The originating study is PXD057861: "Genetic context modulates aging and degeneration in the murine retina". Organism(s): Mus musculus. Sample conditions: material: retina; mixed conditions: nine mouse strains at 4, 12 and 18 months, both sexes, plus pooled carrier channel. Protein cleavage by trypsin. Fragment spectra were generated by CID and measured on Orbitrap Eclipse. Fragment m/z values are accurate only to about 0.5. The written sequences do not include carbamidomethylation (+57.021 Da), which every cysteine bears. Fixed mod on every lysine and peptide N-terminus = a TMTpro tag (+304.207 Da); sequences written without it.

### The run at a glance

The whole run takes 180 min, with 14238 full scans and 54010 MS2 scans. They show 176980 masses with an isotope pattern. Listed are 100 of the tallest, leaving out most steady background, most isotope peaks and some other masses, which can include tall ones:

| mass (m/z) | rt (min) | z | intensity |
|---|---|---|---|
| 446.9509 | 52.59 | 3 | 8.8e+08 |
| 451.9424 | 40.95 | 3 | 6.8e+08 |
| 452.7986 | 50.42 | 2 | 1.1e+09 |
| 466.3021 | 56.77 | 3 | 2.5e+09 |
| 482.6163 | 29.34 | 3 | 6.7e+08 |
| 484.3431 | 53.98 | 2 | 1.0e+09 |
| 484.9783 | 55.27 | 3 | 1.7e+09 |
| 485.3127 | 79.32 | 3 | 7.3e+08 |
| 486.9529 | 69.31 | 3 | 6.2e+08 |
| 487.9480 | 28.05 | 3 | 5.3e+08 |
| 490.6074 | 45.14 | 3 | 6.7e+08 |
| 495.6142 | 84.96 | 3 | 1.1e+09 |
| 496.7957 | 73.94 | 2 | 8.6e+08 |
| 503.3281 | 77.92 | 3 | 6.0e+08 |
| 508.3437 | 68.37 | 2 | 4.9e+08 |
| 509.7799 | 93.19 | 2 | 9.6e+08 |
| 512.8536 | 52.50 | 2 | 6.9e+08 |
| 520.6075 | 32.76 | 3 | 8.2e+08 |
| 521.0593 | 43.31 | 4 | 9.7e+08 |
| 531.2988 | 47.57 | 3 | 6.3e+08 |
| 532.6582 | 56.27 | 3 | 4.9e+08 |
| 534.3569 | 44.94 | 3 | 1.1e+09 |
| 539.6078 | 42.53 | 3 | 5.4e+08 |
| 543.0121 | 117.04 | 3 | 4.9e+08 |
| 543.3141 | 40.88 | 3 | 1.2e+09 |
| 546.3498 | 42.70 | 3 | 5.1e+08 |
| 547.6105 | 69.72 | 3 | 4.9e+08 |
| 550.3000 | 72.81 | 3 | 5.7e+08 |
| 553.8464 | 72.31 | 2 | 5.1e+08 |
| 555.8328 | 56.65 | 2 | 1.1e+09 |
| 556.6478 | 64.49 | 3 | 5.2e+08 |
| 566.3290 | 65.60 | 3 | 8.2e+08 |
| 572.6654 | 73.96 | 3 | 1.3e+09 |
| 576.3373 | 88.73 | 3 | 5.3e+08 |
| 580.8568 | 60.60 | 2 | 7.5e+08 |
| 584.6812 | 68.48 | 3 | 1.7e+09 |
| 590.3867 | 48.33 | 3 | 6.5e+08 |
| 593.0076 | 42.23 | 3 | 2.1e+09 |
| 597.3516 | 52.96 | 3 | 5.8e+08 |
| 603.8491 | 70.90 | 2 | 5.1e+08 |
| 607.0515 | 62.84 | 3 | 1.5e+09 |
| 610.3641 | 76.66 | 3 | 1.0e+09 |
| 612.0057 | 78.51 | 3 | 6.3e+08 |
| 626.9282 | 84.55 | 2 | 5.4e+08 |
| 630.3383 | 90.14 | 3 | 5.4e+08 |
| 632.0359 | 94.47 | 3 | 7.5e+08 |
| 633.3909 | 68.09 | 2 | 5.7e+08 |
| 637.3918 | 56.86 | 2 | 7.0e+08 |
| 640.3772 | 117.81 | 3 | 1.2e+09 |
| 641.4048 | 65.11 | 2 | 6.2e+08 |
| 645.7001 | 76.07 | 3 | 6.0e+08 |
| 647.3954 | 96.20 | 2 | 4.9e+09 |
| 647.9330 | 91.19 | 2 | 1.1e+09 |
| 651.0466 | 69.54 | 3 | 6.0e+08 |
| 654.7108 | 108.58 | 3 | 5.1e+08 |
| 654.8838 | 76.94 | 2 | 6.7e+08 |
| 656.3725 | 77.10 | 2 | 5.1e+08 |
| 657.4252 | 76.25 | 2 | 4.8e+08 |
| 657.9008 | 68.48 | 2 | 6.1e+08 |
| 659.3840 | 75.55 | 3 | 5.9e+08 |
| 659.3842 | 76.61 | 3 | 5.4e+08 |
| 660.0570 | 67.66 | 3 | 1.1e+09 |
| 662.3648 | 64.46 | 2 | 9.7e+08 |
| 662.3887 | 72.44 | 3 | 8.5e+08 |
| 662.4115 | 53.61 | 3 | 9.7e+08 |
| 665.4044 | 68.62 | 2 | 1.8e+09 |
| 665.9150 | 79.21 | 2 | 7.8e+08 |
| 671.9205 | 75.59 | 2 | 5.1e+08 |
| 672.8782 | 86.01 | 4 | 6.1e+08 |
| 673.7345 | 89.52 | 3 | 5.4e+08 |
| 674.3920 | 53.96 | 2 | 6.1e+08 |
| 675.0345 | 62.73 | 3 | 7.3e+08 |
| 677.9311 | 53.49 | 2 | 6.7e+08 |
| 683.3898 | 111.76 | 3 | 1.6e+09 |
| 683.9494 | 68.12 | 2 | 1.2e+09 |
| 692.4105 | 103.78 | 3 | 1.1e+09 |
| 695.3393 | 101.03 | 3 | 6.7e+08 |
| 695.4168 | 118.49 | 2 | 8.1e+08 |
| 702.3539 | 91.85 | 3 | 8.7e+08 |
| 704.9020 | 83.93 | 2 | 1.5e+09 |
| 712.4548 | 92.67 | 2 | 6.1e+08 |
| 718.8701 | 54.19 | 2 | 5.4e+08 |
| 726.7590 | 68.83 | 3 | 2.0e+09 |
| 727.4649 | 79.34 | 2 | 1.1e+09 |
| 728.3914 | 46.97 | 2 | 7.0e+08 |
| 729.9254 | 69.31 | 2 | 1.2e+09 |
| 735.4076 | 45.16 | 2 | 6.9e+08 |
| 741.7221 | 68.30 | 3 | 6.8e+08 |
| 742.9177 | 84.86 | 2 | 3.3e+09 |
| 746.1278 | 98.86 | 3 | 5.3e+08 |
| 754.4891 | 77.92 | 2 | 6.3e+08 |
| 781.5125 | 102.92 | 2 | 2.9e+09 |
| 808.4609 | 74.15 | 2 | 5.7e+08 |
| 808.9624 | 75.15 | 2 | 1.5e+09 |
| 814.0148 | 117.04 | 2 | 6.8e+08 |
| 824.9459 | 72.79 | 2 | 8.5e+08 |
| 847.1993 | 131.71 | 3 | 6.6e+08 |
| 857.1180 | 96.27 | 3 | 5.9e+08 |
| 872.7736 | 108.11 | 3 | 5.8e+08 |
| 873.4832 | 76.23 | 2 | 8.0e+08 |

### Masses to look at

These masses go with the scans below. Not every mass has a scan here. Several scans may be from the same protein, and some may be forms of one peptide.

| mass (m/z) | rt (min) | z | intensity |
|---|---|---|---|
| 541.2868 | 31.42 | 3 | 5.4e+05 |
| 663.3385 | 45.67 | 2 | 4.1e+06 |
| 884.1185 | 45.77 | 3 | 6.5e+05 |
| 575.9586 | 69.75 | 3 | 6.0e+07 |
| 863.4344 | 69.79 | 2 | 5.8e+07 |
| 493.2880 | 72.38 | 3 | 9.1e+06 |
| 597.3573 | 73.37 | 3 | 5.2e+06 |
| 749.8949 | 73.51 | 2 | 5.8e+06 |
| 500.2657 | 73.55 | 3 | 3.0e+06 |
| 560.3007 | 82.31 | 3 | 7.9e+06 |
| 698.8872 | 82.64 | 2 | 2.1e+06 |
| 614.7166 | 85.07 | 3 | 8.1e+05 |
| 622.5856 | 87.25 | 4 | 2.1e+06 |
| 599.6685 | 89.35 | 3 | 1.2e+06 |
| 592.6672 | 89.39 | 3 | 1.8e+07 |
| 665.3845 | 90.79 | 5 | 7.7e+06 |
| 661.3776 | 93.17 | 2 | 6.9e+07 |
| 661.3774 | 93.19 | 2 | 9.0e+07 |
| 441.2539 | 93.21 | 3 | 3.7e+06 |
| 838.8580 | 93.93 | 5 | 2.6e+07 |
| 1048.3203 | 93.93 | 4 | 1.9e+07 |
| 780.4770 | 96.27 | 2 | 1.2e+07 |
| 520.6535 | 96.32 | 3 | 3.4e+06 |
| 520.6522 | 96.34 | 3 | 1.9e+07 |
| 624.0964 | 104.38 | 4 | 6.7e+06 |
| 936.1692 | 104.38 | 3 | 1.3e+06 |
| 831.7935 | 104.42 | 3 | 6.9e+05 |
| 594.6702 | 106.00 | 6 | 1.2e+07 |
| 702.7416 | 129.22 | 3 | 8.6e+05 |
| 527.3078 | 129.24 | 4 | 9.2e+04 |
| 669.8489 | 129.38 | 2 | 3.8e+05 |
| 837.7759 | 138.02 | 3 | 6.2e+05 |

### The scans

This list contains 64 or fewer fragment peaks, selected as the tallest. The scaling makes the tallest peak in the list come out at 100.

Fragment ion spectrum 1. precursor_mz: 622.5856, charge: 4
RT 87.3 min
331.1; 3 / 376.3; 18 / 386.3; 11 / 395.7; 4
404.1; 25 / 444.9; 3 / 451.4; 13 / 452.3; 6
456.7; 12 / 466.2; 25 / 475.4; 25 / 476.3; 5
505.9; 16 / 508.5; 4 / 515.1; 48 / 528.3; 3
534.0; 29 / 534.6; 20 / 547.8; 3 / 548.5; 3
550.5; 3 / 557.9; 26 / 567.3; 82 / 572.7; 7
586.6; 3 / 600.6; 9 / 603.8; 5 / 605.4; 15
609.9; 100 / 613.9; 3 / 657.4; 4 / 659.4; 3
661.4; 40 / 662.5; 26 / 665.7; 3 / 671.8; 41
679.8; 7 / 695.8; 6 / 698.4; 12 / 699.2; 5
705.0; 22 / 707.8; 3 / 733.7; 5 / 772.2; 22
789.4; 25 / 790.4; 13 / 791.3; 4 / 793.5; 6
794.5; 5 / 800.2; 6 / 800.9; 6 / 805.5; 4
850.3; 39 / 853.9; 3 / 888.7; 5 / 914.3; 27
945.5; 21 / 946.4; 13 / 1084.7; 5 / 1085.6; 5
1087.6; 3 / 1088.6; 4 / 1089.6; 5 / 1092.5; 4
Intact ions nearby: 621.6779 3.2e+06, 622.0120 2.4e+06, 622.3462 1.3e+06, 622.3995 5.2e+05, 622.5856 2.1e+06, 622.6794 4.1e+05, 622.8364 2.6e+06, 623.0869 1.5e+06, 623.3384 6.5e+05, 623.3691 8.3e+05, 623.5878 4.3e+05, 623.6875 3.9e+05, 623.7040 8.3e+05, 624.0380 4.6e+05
Matches:
  HGYKDWFGVQWVSNR (0.99)
From: Rod outer segment membrane protein 1 (Rom1, P32958)
Peak identities:
- 609.9: b10³⁺
- 567.3: b9³⁺
- 515.1: b7³⁺
- 671.8: b11³⁺
- 661.4: y5
- 850.3: b9²⁺
- 534.0: b8³⁺
- 914.3: b10²⁺
- 475.4: y4
- 789.4: y6
- 705.0: b12³⁺
- 772.2: b7²⁺
- 945.5: y8
- 376.3: y3
- 605.4: b5²⁺
- 946.4: y8 iso1
- 790.4: y6 iso1
- 698.4: b6²⁺
- 476.3: y4 iso1
- 1092.5: y9
- 444.9: y7²⁺
- 547.8: b4²⁺

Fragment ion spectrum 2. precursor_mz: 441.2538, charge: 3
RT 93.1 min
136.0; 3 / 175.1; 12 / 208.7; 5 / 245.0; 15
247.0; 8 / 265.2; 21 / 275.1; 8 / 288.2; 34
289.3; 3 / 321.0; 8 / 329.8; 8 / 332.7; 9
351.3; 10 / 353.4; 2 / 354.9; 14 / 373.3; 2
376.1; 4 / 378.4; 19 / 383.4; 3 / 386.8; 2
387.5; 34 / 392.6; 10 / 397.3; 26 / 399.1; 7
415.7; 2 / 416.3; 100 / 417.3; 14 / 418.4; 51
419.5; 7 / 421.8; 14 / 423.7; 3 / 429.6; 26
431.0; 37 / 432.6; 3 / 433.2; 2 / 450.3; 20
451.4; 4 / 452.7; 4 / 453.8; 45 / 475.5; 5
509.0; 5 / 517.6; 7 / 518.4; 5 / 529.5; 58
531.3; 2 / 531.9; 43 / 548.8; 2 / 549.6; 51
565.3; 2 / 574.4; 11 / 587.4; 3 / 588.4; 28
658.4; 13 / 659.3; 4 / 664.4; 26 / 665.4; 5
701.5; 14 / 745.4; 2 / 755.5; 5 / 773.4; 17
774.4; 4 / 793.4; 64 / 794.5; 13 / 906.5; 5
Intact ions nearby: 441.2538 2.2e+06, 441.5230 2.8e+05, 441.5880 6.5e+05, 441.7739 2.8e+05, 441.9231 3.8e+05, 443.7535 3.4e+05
Matches:
  LMDELQLR (0.99)
From: Rod outer segment membrane protein 1 (Rom1, P32958)
Peak identities:
- 416.3: y3
- 793.4: b4
- 529.5: y4
- 418.4: b1
- 549.6: b2
- 453.8: b5²⁺
- 387.5: y6²⁺
- 288.2: y2
- 664.4: b3
- 397.3: b4²⁺
- 265.2: y4²⁺
- 378.4: y6-H2O²⁺
- 773.4: y6
- 417.3: y3 iso1
- 658.4: y5
- 794.5: b4 iso1
- 175.1: y1
- 574.4: b7²⁺
- 332.7: b3²⁺
- 329.8: y5²⁺
- 419.5: b1 iso1
- 665.4: b3 iso1
- 755.5: y6-H2O
- 906.5: b5
- 208.7: y3²⁺
- 452.7: y7²⁺
- 774.4: y6 iso1
- 659.3: y5 iso1
- 531.3: b2-H2O

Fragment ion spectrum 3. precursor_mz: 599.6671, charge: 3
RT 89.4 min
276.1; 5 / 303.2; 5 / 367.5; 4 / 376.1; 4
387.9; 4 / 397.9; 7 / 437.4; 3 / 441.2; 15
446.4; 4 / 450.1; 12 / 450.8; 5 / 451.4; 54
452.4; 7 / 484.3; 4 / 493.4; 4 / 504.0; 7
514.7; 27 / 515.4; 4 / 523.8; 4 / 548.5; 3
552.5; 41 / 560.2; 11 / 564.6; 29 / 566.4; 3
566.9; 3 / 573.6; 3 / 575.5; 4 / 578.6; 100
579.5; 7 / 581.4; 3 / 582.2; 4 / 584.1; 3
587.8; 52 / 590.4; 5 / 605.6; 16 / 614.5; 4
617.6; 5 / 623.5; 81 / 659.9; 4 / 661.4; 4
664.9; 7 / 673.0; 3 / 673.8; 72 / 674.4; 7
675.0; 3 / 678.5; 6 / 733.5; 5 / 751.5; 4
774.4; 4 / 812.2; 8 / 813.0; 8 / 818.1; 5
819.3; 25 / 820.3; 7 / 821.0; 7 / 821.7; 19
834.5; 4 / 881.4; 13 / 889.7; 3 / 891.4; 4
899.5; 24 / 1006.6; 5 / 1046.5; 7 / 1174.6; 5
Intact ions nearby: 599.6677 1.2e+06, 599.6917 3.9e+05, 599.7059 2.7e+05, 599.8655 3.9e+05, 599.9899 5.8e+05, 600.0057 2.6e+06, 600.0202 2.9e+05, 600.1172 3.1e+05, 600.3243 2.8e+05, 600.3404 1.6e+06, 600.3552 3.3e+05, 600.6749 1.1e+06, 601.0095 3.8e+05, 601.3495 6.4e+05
Matches:
  FCSLSFQATK (0.99)
From: Tudor domain-containing protein 7 (Tdrd7, Q8K1H1)
Peak identities:
- 623.5: y3
- 673.8: b9²⁺ or y9²⁺
- 451.4: y1
- 587.8: b7²⁺
- 552.5: y2
- 514.7: b6-H2O²⁺
- 899.5: b5
- 450.1: y5²⁺
- 1046.5: b6
- 733.5: y4-H2O
- 1174.6: b7
- 751.5: y4
- 523.8: b6²⁺
- 493.4: y6²⁺

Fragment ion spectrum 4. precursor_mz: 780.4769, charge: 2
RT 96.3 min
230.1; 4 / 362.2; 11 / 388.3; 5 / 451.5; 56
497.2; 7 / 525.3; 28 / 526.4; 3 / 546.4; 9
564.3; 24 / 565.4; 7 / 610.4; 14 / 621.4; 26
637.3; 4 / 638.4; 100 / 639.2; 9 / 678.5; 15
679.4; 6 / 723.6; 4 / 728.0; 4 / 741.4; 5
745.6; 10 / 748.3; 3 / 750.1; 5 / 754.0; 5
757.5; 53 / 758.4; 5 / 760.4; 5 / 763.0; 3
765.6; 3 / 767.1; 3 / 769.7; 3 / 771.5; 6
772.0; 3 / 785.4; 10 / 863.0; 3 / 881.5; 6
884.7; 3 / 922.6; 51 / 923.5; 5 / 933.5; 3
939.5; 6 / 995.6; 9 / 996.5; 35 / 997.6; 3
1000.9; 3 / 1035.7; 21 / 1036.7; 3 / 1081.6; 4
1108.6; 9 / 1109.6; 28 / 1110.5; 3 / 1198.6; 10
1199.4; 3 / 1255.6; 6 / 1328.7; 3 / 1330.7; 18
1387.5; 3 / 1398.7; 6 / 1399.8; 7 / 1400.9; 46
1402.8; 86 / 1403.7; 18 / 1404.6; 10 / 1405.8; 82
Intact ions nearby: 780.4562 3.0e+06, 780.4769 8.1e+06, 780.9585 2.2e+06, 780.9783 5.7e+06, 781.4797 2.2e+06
Matches:
  GYLFPGGLK (0.99)
From: Rod outer segment membrane protein 1 (Rom1, P32958)
Peak identities:
- 638.4: b3
- 451.5: y1
- 757.5: a4 or y5-H2O
- 922.6: y6
- 996.5: b7
- 1109.6: b8
- 525.3: b2
- 621.4: y3
- 564.3: y2
- 1035.7: y7
- 678.5: y4
- 610.4: a3
- 362.2: b1
- 785.4: b4
- 1198.6: y8
- 639.2: b3 iso1
- 546.4: y2-H2O
- 565.4: y2 iso1
- 679.4: y4 iso1
- 771.5: p-H2O²⁺
- 939.5: b6
- 923.5: y6 iso1
- 388.3: y5²⁺
- 1081.6: a8
- 1110.5: b8 iso1
- 1036.7: y7 iso1
- 997.6: b7 iso1
- 526.4: b2 iso1

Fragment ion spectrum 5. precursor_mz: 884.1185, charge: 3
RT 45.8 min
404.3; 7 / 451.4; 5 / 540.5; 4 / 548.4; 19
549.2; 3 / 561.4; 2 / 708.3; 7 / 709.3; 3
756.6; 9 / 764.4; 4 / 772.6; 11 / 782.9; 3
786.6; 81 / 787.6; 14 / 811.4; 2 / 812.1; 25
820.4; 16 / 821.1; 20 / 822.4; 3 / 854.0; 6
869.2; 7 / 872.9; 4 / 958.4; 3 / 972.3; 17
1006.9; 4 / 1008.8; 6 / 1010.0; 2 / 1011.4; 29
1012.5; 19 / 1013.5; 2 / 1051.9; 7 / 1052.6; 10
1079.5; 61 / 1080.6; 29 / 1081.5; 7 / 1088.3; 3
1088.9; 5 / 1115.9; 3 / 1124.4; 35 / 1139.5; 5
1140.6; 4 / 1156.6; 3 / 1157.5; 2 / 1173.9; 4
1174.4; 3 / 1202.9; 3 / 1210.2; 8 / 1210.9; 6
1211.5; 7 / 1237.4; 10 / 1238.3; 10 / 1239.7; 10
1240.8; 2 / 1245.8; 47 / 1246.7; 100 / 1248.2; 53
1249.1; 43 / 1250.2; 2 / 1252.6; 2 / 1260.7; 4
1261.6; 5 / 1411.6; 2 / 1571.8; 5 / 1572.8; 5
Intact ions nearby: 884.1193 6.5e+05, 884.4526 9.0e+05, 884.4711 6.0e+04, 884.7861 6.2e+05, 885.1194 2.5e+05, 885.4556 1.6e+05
Matches:
  VACTCDQKPCNCPK (0.99)
From: Glutamate decarboxylase 2 (Gad2, P48320)
Peak identities:
- 786.6: b8²⁺
- 1079.5: y6
- 1124.4: y13²⁺
- 1011.4: b6
- 1080.6: y6 iso1
- 812.1: y8-NH3²⁺
- 548.4: y2
- 1012.5: b6 iso1
- 972.3: b11²⁺
- 820.4: y8²⁺
- 756.6: y7²⁺
- 1051.9: b12²⁺
- 708.3: y3
- 404.3: b1
- 1008.8: y11²⁺
- 1139.5: b7
- 1571.8: b8
- 1572.8: b8 iso1
- 451.4: y1
- 540.5: y6²⁺
- 1140.6: b7 iso1
- 549.2: y2 iso1
- 822.4: y4
- 709.3: y3 iso1

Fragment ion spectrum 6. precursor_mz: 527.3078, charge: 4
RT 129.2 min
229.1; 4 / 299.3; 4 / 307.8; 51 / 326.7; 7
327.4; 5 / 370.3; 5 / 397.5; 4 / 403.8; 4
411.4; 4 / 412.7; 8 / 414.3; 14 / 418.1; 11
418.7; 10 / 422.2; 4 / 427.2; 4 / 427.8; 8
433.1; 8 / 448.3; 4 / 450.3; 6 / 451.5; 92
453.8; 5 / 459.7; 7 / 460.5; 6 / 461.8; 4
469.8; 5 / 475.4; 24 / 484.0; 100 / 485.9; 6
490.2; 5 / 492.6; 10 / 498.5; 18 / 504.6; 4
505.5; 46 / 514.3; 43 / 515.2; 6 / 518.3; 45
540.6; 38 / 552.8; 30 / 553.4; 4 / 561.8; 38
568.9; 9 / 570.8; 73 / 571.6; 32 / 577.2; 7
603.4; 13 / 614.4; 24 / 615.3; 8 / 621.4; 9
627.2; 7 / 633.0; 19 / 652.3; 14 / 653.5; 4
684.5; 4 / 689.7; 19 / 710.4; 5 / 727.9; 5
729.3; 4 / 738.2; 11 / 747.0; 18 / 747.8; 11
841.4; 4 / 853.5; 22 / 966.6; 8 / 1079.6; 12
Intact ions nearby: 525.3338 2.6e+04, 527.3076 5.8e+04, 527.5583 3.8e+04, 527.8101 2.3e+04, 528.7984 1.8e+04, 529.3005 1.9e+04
Matches:
  SIFSNLIGQLDYK (0.99)
From: Trifunctional enzyme subunit alpha, mitochondrial (Hadha, Q8BMS1)
Peak identities:
- 484.0: b6²⁺
- 451.5: y1
- 570.8: y7²⁺
- 307.8: y2²⁺
- 505.5: b2
- 514.3: y6²⁺
- 540.6: b7²⁺
- 614.4: y2
- 853.5: b5
- 633.0: b9²⁺
- 689.7: b10²⁺
- 747.0: b11²⁺
- 652.3: b3
- 1079.6: b7
- 738.2: b11-H2O²⁺
- 568.9: b8²⁺
- 966.6: b6
- 615.3: y2 iso1
- 485.9: y5²⁺
- 727.9: y10²⁺
- 653.5: b3 iso1
- 684.5: y9²⁺

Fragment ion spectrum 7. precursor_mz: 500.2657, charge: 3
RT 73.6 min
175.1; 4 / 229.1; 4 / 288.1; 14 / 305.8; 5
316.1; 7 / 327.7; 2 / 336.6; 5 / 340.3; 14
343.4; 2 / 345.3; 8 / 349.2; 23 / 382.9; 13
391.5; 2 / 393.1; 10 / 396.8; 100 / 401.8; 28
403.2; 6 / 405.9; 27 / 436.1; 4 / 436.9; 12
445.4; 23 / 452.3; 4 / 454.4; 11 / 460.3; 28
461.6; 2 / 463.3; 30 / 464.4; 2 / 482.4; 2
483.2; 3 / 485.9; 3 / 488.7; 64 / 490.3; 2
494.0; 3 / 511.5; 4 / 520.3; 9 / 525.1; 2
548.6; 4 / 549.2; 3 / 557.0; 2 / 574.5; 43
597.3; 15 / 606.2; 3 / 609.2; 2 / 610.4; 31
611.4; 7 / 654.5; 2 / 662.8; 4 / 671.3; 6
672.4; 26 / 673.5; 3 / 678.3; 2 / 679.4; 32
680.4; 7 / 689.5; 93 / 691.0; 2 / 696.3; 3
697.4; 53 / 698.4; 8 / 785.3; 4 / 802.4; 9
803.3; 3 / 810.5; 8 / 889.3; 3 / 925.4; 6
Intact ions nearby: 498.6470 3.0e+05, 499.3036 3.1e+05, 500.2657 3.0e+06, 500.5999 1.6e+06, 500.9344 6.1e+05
Matches:
  TGFSLDNGDLR (0.99)
From: NSFL1 cofactor p47 (Nsfl1c, Q9CZ44)
Peak identities:
- 396.8: b5-H2O²⁺
- 697.4: b4
- 574.5: y5
- 679.4: b4-H2O
- 610.4: b3
- 463.3: b2
- 401.8: y7²⁺
- 460.3: y4
- 405.9: b5²⁺
- 349.2: b4²⁺
- 445.4: y8²⁺ or b2-H2O
- 597.3: b9-H2O²⁺
- 288.1: y2 or y5²⁺
- 454.4: b6-H2O²⁺
- 520.3: b7²⁺
- 802.4: y7
- 345.3: y6²⁺
- 698.4: b4 iso1
- 810.5: b5
- 611.4: b3 iso1
- 680.4: b4-H2O iso1
- 671.3: y6-H2O
- 403.2: y3
- 925.4: b6
- 175.1: y1
- 662.8: b10²⁺
- 803.3: y7 iso1
- 464.4: b2 iso1

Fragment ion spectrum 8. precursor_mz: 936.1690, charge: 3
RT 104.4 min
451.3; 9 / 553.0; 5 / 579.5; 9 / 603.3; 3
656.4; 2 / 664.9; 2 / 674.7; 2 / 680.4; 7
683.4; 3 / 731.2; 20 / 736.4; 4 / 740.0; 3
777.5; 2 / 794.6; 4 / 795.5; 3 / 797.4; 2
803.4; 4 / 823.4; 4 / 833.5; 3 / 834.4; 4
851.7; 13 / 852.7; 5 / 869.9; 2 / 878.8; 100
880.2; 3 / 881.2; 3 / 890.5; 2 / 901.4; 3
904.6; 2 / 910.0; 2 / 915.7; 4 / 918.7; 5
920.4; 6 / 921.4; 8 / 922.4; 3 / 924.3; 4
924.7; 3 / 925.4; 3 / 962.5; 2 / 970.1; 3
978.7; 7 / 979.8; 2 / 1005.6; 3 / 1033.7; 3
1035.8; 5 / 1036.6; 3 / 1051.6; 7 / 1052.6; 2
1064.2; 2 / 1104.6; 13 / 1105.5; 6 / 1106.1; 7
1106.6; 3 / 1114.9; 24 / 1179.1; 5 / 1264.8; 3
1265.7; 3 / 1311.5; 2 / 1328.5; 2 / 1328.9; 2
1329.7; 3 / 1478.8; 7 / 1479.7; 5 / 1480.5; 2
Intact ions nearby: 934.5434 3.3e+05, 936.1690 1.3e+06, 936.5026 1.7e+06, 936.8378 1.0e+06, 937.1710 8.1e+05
Matches:
  NLASLSDVCTINYISGNTQK (0.99)
From: Tudor domain-containing protein 7 (Tdrd7, Q8K1H1)
Peak identities:
- 878.8: b13²⁺
- 1114.9: b18²⁺
- 731.2: b11-H2O²⁺
- 851.7: y5 or y12²⁺
- 1104.6: b8
- 579.5: y2
- 451.3: y1
- 921.4: y6-NH3
- 680.4: y3
- 1051.6: y7
- 1478.8: b11
- 1105.5: b8 iso1
- 1479.7: b11 iso1
- 794.6: y4
- 803.4: b5
- 1005.6: b7
- 603.3: b3
- 833.5: y5-H2O
- 922.4: y6-NH3 iso1
- 740.0: b11²⁺
- 1033.7: y7-H2O
- 795.5: y4 iso1
- 683.4: b10²⁺
- 1052.6: y7 iso1
- 890.5: b6
- 1064.2: b17²⁺

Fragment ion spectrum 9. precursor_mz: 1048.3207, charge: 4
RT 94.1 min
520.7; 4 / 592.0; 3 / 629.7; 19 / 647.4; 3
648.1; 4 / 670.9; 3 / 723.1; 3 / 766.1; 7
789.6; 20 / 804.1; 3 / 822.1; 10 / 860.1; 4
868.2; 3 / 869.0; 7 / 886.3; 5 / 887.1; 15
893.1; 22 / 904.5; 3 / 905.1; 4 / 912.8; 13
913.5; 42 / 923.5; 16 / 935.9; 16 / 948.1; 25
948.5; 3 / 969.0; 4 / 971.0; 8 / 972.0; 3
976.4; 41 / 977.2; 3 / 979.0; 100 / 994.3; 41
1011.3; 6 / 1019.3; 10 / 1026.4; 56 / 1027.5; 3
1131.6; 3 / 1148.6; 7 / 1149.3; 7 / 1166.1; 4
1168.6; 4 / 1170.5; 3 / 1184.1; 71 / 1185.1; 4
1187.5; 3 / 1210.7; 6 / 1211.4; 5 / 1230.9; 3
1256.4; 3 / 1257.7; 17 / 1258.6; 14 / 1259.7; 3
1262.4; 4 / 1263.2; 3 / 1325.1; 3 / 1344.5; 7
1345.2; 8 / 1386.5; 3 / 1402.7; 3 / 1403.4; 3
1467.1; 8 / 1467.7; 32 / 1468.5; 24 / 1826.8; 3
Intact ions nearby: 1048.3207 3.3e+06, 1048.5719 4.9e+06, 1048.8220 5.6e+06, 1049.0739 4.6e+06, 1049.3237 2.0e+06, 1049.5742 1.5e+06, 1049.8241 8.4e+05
Matches:
  TAWLQGGLAHKPAPEEAPPDEEPPKEVLAEA (0.99)
From: Rod outer segment membrane protein 1 (Rom1, P32958)
Peak identities:
- 979.0: b22³⁺
- 1184.1: b17²⁺
- 1467.7: b22²⁺
- 789.6: b17³⁺
- 629.7: y9²⁺
- 1257.7: y9
- 935.9: b21³⁺
- 1258.6: y9 iso1
- 912.8: y14²⁺
- 822.1: b18³⁺
- 1019.3: b14²⁺
- 948.5: y15²⁺
- 1402.7: b21²⁺
- 1131.6: b8
- 904.5: b5

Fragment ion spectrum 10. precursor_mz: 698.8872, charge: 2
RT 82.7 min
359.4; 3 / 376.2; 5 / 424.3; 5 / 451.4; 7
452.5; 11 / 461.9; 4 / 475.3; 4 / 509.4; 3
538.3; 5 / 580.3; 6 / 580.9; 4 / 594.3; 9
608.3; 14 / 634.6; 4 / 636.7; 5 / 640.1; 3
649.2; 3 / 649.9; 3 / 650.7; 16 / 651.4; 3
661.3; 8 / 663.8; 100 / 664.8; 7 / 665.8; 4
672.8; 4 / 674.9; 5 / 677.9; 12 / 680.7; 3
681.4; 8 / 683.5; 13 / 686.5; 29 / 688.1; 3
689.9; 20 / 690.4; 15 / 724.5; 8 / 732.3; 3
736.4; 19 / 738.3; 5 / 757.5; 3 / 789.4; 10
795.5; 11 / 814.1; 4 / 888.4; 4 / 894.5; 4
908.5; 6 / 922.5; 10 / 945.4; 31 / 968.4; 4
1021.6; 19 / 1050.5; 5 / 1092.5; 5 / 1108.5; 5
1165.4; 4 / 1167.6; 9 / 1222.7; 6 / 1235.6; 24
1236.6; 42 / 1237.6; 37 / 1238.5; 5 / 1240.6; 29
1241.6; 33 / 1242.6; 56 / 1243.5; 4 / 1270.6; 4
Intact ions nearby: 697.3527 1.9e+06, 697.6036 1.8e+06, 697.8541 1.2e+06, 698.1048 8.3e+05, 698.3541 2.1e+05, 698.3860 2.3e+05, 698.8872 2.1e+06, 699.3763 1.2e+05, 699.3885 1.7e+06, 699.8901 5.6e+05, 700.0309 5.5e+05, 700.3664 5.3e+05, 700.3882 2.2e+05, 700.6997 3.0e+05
Against scan 1, the neutral mass is about 1090.55 Da lighter. Shared peaks include that scan's y3, y4, y5, y6 and y8.
Matches:
  FGVQWVSNR (0.99)
From: Rod outer segment membrane protein 1 (Rom1, P32958)
Peak identities:
- 945.4: y8
- 689.9: p-H2O²⁺
- 736.4: b4
- 1021.6: b6
- 608.3: b3
- 922.5: b5
- 789.4: y6
- 661.3: y5
- 1222.7: b8
- 580.3: a3
- 1108.5: b7
- 376.2: y3
- 424.3: a1
- 888.4: y7
- 894.5: a5
- 475.3: y4
- 509.4: b2

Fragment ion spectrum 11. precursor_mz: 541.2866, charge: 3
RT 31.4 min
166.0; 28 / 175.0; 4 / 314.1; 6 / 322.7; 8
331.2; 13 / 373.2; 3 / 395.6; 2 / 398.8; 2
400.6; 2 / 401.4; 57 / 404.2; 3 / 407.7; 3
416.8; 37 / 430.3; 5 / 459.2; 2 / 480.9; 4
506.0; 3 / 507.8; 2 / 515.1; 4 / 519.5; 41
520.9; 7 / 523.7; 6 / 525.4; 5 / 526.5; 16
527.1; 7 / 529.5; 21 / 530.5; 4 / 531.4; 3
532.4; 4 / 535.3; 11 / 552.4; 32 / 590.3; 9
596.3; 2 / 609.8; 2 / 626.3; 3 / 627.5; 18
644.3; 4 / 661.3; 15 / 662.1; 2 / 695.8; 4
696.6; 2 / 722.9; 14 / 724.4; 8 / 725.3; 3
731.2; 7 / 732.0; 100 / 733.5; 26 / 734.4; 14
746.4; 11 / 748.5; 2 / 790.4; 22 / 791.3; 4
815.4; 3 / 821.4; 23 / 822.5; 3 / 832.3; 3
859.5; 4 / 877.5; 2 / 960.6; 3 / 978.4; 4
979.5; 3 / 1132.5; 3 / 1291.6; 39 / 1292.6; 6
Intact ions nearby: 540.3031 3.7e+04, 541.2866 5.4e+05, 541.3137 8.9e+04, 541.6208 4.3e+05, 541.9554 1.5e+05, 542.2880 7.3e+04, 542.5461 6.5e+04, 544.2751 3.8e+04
Matches:
  VDAAESTPTDRR (0.99)
From: Band 4.1-like protein 3 (Epb41l3, Q9WV92)
Peak identities:
- 1291.6: b10
- 416.8: y7²⁺
- 552.4: y10²⁺
- 166.0: y2²⁺
- 790.4: b5
- 529.5: b8-H2O²⁺
- 661.3: b4
- 331.2: y2
- 535.3: p-H2O³⁺
- 590.3: b3
- 724.4: b11²⁺
- 322.7: y5²⁺
- 314.1: y2-NH3
- 1292.6: b10 iso1
- 430.3: b6-H2O²⁺
- 175.0: y1
- 644.3: y5
- 978.4: b7
- 859.5: b6-H2O
- 791.3: b5 iso1
- 407.7: y7-H2O²⁺
- 626.3: y5-H2O
- 404.2: b1
- 832.3: y7
- 373.2: y6²⁺
- 815.4: y7-NH3
- 979.5: b7 iso1
- 609.8: y11²⁺
- 877.5: b6
- 507.8: y9-H2O²⁺

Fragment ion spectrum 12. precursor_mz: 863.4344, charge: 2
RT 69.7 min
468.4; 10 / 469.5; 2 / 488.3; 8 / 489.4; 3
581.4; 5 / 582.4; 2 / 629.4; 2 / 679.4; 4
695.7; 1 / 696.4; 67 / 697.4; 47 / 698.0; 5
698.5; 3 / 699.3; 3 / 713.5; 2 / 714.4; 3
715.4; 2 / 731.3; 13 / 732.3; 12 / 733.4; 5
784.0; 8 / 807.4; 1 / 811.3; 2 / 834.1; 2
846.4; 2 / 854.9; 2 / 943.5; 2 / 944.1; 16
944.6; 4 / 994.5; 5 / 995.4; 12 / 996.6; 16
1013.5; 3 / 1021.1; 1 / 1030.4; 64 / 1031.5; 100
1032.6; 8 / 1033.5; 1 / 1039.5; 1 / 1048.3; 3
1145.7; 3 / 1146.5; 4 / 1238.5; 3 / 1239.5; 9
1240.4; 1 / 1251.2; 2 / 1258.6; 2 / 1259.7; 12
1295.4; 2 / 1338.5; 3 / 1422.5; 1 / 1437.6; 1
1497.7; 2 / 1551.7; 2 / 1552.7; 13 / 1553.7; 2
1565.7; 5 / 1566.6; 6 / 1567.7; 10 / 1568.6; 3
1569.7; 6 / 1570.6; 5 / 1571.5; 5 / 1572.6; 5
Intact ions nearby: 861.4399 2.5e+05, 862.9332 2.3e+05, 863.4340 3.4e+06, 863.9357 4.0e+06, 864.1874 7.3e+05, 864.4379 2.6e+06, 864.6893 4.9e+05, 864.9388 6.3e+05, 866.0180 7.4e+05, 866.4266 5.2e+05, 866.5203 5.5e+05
Matches:
  YLDPSDQDVVDR (0.99)
From: Rod outer segment membrane protein 1 (Rom1, P32958)
Peak identities:
- 696.4: b3
- 1030.4: y9
- 731.3: y6
- 995.4: b6
- 468.4: b1
- 488.3: y4
- 581.4: b2
- 679.4: b3-NH3
- 1238.5: b8
- 489.4: y4 iso1
- 714.4: y6-NH3
- 1013.5: y9-NH3
- 1258.6: y11
- 469.5: b1 iso1
- 715.4: y6-NH3 iso1
- 582.4: b2 iso1

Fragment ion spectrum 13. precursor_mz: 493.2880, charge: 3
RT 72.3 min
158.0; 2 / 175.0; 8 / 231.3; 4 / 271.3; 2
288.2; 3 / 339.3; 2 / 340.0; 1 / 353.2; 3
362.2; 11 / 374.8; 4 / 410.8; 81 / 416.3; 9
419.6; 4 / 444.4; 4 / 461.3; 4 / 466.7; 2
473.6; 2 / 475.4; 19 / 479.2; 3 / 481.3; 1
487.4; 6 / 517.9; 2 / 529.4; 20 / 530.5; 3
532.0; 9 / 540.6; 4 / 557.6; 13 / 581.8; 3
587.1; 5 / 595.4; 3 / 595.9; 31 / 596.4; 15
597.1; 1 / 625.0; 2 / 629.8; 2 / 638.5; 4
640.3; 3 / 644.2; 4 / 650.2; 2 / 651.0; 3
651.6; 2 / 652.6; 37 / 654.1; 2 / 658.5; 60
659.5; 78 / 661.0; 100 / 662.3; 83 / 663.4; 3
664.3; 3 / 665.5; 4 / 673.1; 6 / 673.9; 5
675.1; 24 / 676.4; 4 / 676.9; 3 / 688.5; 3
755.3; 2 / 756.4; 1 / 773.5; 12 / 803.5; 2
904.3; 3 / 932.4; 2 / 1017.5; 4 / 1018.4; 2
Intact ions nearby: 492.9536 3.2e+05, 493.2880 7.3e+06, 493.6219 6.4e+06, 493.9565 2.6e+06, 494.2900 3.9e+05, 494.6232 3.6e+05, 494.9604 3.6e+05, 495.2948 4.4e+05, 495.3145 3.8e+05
Compared with scan 2, the neutral mass is about 156.10 Da heavier. The peaks in common include scan 2's y2, y3, y4, y5 and y6. Moved by the same mass, divided by the ion's charge: that scan's b3²⁺ to 410.8 (b4²⁺ here), b4²⁺ to 475.4 (b5²⁺ here), b5²⁺ to 532.0 (b6²⁺ here), b7²⁺ to 652.6 (b8²⁺ here).
Matches:
  RLMDELQLR (0.99)
From: Rod outer segment membrane protein 1 (Rom1, P32958)
Peak identities:
- 410.8: b4²⁺
- 658.5: y5
- 652.6: b8²⁺
- 595.9: b7²⁺
- 529.4: y4
- 475.4: b5²⁺
- 773.5: y6
- 416.3: y3
- 532.0: b6²⁺
- 1017.5: y8
- 461.3: b1
- 231.3: b1²⁺
- 288.2: y2
- 530.5: y4 iso1
- 688.5: b3-NH3
- 803.5: b4-NH3
- 1018.4: y8 iso1

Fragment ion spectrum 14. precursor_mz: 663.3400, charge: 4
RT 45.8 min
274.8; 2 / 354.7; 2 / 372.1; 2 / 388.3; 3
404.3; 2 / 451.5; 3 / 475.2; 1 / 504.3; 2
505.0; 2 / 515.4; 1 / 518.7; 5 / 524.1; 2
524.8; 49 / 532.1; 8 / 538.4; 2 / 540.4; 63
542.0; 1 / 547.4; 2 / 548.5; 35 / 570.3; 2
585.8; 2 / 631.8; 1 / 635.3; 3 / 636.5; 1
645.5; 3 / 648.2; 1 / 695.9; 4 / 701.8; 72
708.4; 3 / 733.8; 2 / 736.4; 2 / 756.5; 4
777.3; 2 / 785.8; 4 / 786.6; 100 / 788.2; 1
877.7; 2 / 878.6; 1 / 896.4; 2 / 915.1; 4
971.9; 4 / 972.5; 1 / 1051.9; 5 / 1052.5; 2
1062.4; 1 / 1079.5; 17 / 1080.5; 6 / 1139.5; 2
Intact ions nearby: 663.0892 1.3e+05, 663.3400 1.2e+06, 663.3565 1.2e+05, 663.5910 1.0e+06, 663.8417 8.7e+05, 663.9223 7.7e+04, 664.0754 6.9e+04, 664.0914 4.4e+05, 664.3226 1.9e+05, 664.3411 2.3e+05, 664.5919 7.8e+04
The same neutral mass as scan 5, at another charge and at about the same time. Recurring here: scan 5's b8²⁺, b11²⁺, b12²⁺, y2, y3, y6, y6²⁺ and y7²⁺.
Matches:
  VACTCDQKPCNCPK (0.99)
From: Glutamate decarboxylase 2 (Gad2, P48320)
Peak identities:
- 786.6: b8²⁺
- 540.4: y6²⁺
- 548.5: y2
- 1079.5: y6
- 1080.5: y6 iso1
- 1051.9: b12²⁺
- 756.5: y7²⁺
- 971.9: b11²⁺
- 915.1: b10²⁺
- 635.3: b3
- 708.4: y3
- 896.4: b5
- 777.3: b8-H2O²⁺
- 274.8: y2²⁺
- 547.4: y8³⁺
- 736.4: b4
- 404.3: b1
- 1139.5: b7

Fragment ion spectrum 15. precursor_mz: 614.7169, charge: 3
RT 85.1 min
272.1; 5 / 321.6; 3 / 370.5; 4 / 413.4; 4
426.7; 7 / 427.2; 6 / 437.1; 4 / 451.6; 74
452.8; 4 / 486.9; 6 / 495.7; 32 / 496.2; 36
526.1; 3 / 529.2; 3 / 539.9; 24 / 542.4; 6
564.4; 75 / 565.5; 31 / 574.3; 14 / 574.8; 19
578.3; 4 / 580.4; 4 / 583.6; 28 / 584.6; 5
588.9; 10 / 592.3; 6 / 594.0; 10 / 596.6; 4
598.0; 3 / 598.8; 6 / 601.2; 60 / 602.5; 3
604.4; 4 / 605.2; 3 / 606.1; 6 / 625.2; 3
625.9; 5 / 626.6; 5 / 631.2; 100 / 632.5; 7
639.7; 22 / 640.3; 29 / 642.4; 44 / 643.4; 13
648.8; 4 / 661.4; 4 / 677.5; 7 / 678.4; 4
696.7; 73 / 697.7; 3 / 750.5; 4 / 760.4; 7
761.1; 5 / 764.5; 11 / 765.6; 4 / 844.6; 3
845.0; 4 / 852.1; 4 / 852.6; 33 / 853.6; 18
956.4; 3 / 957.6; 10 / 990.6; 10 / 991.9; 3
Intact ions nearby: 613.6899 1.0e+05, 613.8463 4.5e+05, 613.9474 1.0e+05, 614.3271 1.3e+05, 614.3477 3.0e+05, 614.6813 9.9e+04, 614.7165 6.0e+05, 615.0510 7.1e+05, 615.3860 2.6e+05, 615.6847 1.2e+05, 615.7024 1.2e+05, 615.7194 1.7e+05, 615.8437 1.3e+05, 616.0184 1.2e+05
Matches:
  HSIPLPESILK (0.99)
From: Visual system homeobox 2 (Vsx2, Q61412)
Peak identities:
- 564.4: y2
- 696.7: b10²⁺
- 601.2: y8²⁺
- 642.4: b3
- 496.2: y6²⁺
- 852.6: b5
- 565.5: y2 iso1
- 640.3: b9²⁺
- 583.6: b8²⁺
- 539.9: b7²⁺
- 853.6: b5 iso1
- 574.3: b8-H2O²⁺
- 643.4: b3 iso1
- 764.5: y4
- 990.6: y6
- 677.5: y3
- 678.4: y3 iso1
- 765.6: y4 iso1

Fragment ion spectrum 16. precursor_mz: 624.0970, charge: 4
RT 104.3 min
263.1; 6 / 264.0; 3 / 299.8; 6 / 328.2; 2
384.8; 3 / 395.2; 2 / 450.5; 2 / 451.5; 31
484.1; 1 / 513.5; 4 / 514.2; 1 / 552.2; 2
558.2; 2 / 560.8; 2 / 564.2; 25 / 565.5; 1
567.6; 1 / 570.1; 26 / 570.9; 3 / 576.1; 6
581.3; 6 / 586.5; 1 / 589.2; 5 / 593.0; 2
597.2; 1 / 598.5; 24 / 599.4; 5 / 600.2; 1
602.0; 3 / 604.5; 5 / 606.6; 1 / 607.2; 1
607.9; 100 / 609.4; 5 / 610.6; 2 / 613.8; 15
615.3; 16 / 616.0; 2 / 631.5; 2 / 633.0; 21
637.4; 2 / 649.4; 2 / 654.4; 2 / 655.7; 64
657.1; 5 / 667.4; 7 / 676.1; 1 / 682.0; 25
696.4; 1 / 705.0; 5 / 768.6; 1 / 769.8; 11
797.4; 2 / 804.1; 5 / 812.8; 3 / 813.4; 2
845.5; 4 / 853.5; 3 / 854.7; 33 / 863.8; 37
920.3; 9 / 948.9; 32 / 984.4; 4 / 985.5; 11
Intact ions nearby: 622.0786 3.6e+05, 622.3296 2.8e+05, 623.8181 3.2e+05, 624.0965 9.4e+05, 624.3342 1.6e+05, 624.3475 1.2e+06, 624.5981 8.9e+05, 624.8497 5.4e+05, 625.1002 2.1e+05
Matches:
  IRPGEFEQFESTIGFK (0.99)
From: Band 4.1-like protein 3 (Epb41l3, Q9WV92)
Peak identities:
- 655.7: y3
- 863.8: b12²⁺
- 854.7: b12-H2O²⁺
- 948.9: b14²⁺
- 451.5: y1
- 598.5: y2
- 769.8: b10²⁺
- 920.3: b13²⁺
- 299.8: y2²⁺
- 705.0: b9²⁺
- 804.1: b11-H2O²⁺
- 599.4: y2 iso1

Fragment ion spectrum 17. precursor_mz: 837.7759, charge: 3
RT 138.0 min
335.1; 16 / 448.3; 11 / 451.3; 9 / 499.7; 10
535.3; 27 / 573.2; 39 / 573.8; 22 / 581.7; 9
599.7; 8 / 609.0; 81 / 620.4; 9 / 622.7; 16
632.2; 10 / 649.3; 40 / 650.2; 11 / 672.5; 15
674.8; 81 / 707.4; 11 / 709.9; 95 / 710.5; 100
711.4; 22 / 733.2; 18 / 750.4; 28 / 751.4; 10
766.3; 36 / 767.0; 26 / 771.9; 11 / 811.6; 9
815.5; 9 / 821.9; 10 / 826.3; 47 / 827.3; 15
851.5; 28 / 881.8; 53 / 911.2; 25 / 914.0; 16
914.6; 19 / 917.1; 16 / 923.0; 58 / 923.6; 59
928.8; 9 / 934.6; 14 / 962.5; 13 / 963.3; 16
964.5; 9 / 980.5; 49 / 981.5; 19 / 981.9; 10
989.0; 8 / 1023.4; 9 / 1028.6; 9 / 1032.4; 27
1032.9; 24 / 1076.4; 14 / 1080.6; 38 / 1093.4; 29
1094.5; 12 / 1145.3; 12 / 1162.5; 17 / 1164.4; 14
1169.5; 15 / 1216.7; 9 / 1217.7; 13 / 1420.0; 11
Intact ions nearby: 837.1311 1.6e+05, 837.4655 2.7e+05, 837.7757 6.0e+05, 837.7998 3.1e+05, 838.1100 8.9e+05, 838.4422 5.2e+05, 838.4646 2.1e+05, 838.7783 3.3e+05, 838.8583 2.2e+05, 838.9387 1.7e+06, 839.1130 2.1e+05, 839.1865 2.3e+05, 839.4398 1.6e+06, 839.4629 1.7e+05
Matches:
  TLTSPLDLAMALETTNSLCR (0.99)
From: SURP and G-patch domain-containing protein 2 (Sugp2, Q8CH09)
Peak identities:
- 709.9: b11²⁺
- 674.8: b10²⁺
- 609.0: b9²⁺
- 923.0: b15-H2O²⁺
- 881.8: b14²⁺
- 980.5: y8
- 649.3: y5
- 766.3: b12²⁺
- 1093.4: y9
- 851.5: y7
- 750.4: y6
- 535.3: y4
- 981.5: y8 iso1
- 335.1: y2
- 1169.5: b19²⁺
- 1164.4: y10
- 1076.4: y9-NH3
- 962.5: y8-H2O
- 1094.5: y9 iso1
- 448.3: y3
- 650.2: y5 iso1
- 707.4: b4
- 751.4: y6 iso1
- 1216.7: b9
- 620.4: b3
- 989.0: b16²⁺

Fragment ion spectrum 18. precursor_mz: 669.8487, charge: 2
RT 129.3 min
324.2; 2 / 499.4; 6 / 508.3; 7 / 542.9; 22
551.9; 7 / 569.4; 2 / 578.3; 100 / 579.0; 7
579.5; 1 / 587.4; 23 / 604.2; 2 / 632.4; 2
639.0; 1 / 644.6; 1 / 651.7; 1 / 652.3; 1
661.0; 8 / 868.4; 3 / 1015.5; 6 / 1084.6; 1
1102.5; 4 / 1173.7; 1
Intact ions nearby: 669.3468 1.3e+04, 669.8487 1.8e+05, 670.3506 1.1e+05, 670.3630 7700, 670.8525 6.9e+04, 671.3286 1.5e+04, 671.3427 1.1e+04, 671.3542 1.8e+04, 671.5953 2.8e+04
Matches:
  ALYDTFSAF (0.90)
From: Polyadenylate-binding protein 1 (Pabpc1, P29341)
Peak identities:
- 661.0: p-H2O²⁺
- 1015.5: b6
- 1102.5: b7
- 868.4: b5
- 324.2: y3
- 652.3: b3

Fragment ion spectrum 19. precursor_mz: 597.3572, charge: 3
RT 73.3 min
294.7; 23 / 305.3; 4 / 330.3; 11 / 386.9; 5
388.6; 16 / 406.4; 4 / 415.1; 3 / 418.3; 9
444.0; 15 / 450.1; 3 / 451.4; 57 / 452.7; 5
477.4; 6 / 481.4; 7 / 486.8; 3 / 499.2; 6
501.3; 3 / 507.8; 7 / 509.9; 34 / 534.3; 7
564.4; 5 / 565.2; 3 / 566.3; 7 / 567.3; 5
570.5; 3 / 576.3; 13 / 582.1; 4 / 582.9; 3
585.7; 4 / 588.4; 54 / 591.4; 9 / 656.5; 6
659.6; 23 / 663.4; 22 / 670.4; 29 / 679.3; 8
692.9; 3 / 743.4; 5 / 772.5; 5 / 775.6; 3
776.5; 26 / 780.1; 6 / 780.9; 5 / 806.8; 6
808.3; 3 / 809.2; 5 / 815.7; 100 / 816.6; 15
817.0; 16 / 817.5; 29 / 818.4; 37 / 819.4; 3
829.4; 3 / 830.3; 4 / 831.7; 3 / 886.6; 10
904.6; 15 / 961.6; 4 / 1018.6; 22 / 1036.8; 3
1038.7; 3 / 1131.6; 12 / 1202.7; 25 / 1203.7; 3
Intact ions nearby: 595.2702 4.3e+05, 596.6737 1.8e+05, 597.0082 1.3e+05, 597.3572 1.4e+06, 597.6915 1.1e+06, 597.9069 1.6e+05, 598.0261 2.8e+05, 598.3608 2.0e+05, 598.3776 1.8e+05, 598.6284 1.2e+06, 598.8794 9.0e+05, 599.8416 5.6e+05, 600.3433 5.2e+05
Matches:
  TAWLQGGLAHK (0.99)
From: Rod outer segment membrane protein 1 (Rom1, P32958)
Peak identities:
- 451.4: y1
- 588.4: y2
- 509.9: b7²⁺
- 670.4: b10²⁺
- 776.5: b4
- 1202.7: b9
- 294.7: y2²⁺
- 659.6: y3
- 663.4: b3
- 1018.6: b7
- 444.0: y6²⁺ or b5-H2O²⁺
- 904.6: b5
- 1131.6: b8
- 330.3: y3²⁺
- 886.6: y6
- 591.4: p-H2O³⁺
- 481.4: b6²⁺
- 566.3: b8²⁺
- 507.8: y7²⁺
- 477.4: b2
- 564.4: y8²⁺
- 386.9: y4²⁺
- 772.5: y4
- 406.4: b1
- 961.6: b6
- 570.5: y2-H2O
- 692.9: y10²⁺
- 1203.7: b9 iso1

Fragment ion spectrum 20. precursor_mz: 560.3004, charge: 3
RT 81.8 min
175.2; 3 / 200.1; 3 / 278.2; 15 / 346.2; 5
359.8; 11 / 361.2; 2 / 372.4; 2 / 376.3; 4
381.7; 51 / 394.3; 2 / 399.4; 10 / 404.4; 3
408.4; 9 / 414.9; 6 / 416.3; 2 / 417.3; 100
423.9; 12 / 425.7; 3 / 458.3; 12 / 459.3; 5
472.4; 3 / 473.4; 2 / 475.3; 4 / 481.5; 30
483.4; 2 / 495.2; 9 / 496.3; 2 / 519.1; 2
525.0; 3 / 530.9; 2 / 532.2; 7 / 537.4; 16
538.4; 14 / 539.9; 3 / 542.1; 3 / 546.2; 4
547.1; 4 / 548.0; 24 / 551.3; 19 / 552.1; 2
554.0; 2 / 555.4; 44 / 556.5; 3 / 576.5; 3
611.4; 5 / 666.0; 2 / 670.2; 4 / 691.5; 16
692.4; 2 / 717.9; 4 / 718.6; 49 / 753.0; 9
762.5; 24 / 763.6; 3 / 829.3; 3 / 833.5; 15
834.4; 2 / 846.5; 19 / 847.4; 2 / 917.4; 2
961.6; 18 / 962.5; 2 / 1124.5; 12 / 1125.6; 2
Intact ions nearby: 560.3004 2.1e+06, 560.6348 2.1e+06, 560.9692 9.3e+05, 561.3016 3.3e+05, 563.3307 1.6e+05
Matches:
  ASLDAAQYPPWR (0.99)
From: Rod outer segment membrane protein 1 (Rom1, P32958)
Peak identities:
- 417.3: b6²⁺
- 381.7: b5²⁺
- 718.6: y5
- 555.4: y4
- 481.5: b7²⁺
- 762.5: b5
- 846.5: y6
- 961.6: b7
- 691.5: b4
- 537.4: y4-H2O
- 278.2: y4²⁺
- 833.5: b6
- 1124.5: b8
- 458.3: y3
- 423.9: y6²⁺
- 359.8: y5²⁺
- 753.0: b11²⁺
- 408.4: b6-H2O²⁺
- 495.2: y8²⁺
- 611.4: b9²⁺
- 376.3: b1
- 175.2: y1
- 556.5: y4 iso1
- 576.5: b3
- 763.6: b5 iso1
- 472.4: b7-H2O²⁺
- 917.4: y7
- 1125.6: b8 iso1
- 834.4: b6 iso1
- 361.2: y2
- 962.5: b7 iso1
- 847.4: y6 iso1
- 692.4: b4 iso1

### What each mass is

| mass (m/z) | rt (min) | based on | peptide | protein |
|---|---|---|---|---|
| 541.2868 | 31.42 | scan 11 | VDAAESTPTDRR | Epb41l3 |
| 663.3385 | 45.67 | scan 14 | VACTCDQKPCNCPK | Gad2 |
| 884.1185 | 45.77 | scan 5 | VACTCDQKPCNCPK | Gad2 |
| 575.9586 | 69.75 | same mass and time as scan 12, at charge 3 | YLDPSDQDVVDR | Rom1 |
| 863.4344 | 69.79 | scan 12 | YLDPSDQDVVDR | Rom1 |
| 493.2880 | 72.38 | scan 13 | RLMDELQLR | Rom1 |
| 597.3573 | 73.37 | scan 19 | TAWLQGGLAHK | Rom1 |
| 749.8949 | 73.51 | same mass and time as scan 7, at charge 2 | TGFSLDNGDLR | Nsfl1c |
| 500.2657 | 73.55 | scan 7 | TGFSLDNGDLR | Nsfl1c |
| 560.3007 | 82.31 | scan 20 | ASLDAAQYPPWR | Rom1 |
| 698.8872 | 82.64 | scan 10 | FGVQWVSNR | Rom1 |
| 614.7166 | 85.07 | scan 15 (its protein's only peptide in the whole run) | HSIPLPESILK | Vsx2 (rests on one peptide) |
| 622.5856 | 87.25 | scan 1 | HGYKDWFGVQWVSNR | Rom1 |
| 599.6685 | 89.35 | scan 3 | FCSLSFQATK | Tdrd7 |
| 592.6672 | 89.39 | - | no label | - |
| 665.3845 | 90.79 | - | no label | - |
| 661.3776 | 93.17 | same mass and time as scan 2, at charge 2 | LMDELQLR | Rom1 |
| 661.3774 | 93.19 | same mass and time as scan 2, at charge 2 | LMDELQLR | Rom1 |
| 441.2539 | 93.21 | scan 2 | LMDELQLR | Rom1 |
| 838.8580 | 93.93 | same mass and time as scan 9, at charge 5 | TAWLQGGLAHKPAPEEAPPDEEPPKEVLAEA | Rom1 |
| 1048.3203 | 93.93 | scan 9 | TAWLQGGLAHKPAPEEAPPDEEPPKEVLAEA | Rom1 |
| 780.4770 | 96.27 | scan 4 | GYLFPGGLK | Rom1 |
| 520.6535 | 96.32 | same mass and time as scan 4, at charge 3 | GYLFPGGLK | Rom1 |
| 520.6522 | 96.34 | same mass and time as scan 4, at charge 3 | GYLFPGGLK | Rom1 |
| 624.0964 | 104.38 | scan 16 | IRPGEFEQFESTIGFK | Epb41l3 |
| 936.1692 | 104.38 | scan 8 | NLASLSDVCTINYISGNTQK | Tdrd7 |
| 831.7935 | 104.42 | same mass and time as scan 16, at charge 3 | IRPGEFEQFESTIGFK | Epb41l3 |
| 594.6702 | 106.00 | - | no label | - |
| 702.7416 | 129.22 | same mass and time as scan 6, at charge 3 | SIFSNLIGQLDYK | Hadha |
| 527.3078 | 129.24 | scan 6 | SIFSNLIGQLDYK | Hadha |
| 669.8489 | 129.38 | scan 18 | ALYDTFSAF | Pabpc1 |
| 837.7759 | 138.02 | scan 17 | TLTSPLDLAMALETTNSLCR | Sugp2 |

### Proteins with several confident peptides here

- Scans 1, 2, 4, 9, 10, 12, 13, 19 and 20: 9 peptides of Rod outer segment membrane protein 1 (Rom1, P32958). These scans cover residues 86-97, 157-165, 172-198, 308-316 and 321-351 of its 351 residues.
- Scans 3 and 8: 2 peptides of Tudor domain-containing protein 7 (Tdrd7, Q8K1H1). These scans cover residues 368-387 and 555-564 of its 1086 residues.
- Scans 11 and 16: 2 peptides of Band 4.1-like protein 3 (Epb41l3, Q9WV92). These scans cover residues 359-374 and 719-730 of its 929 residues.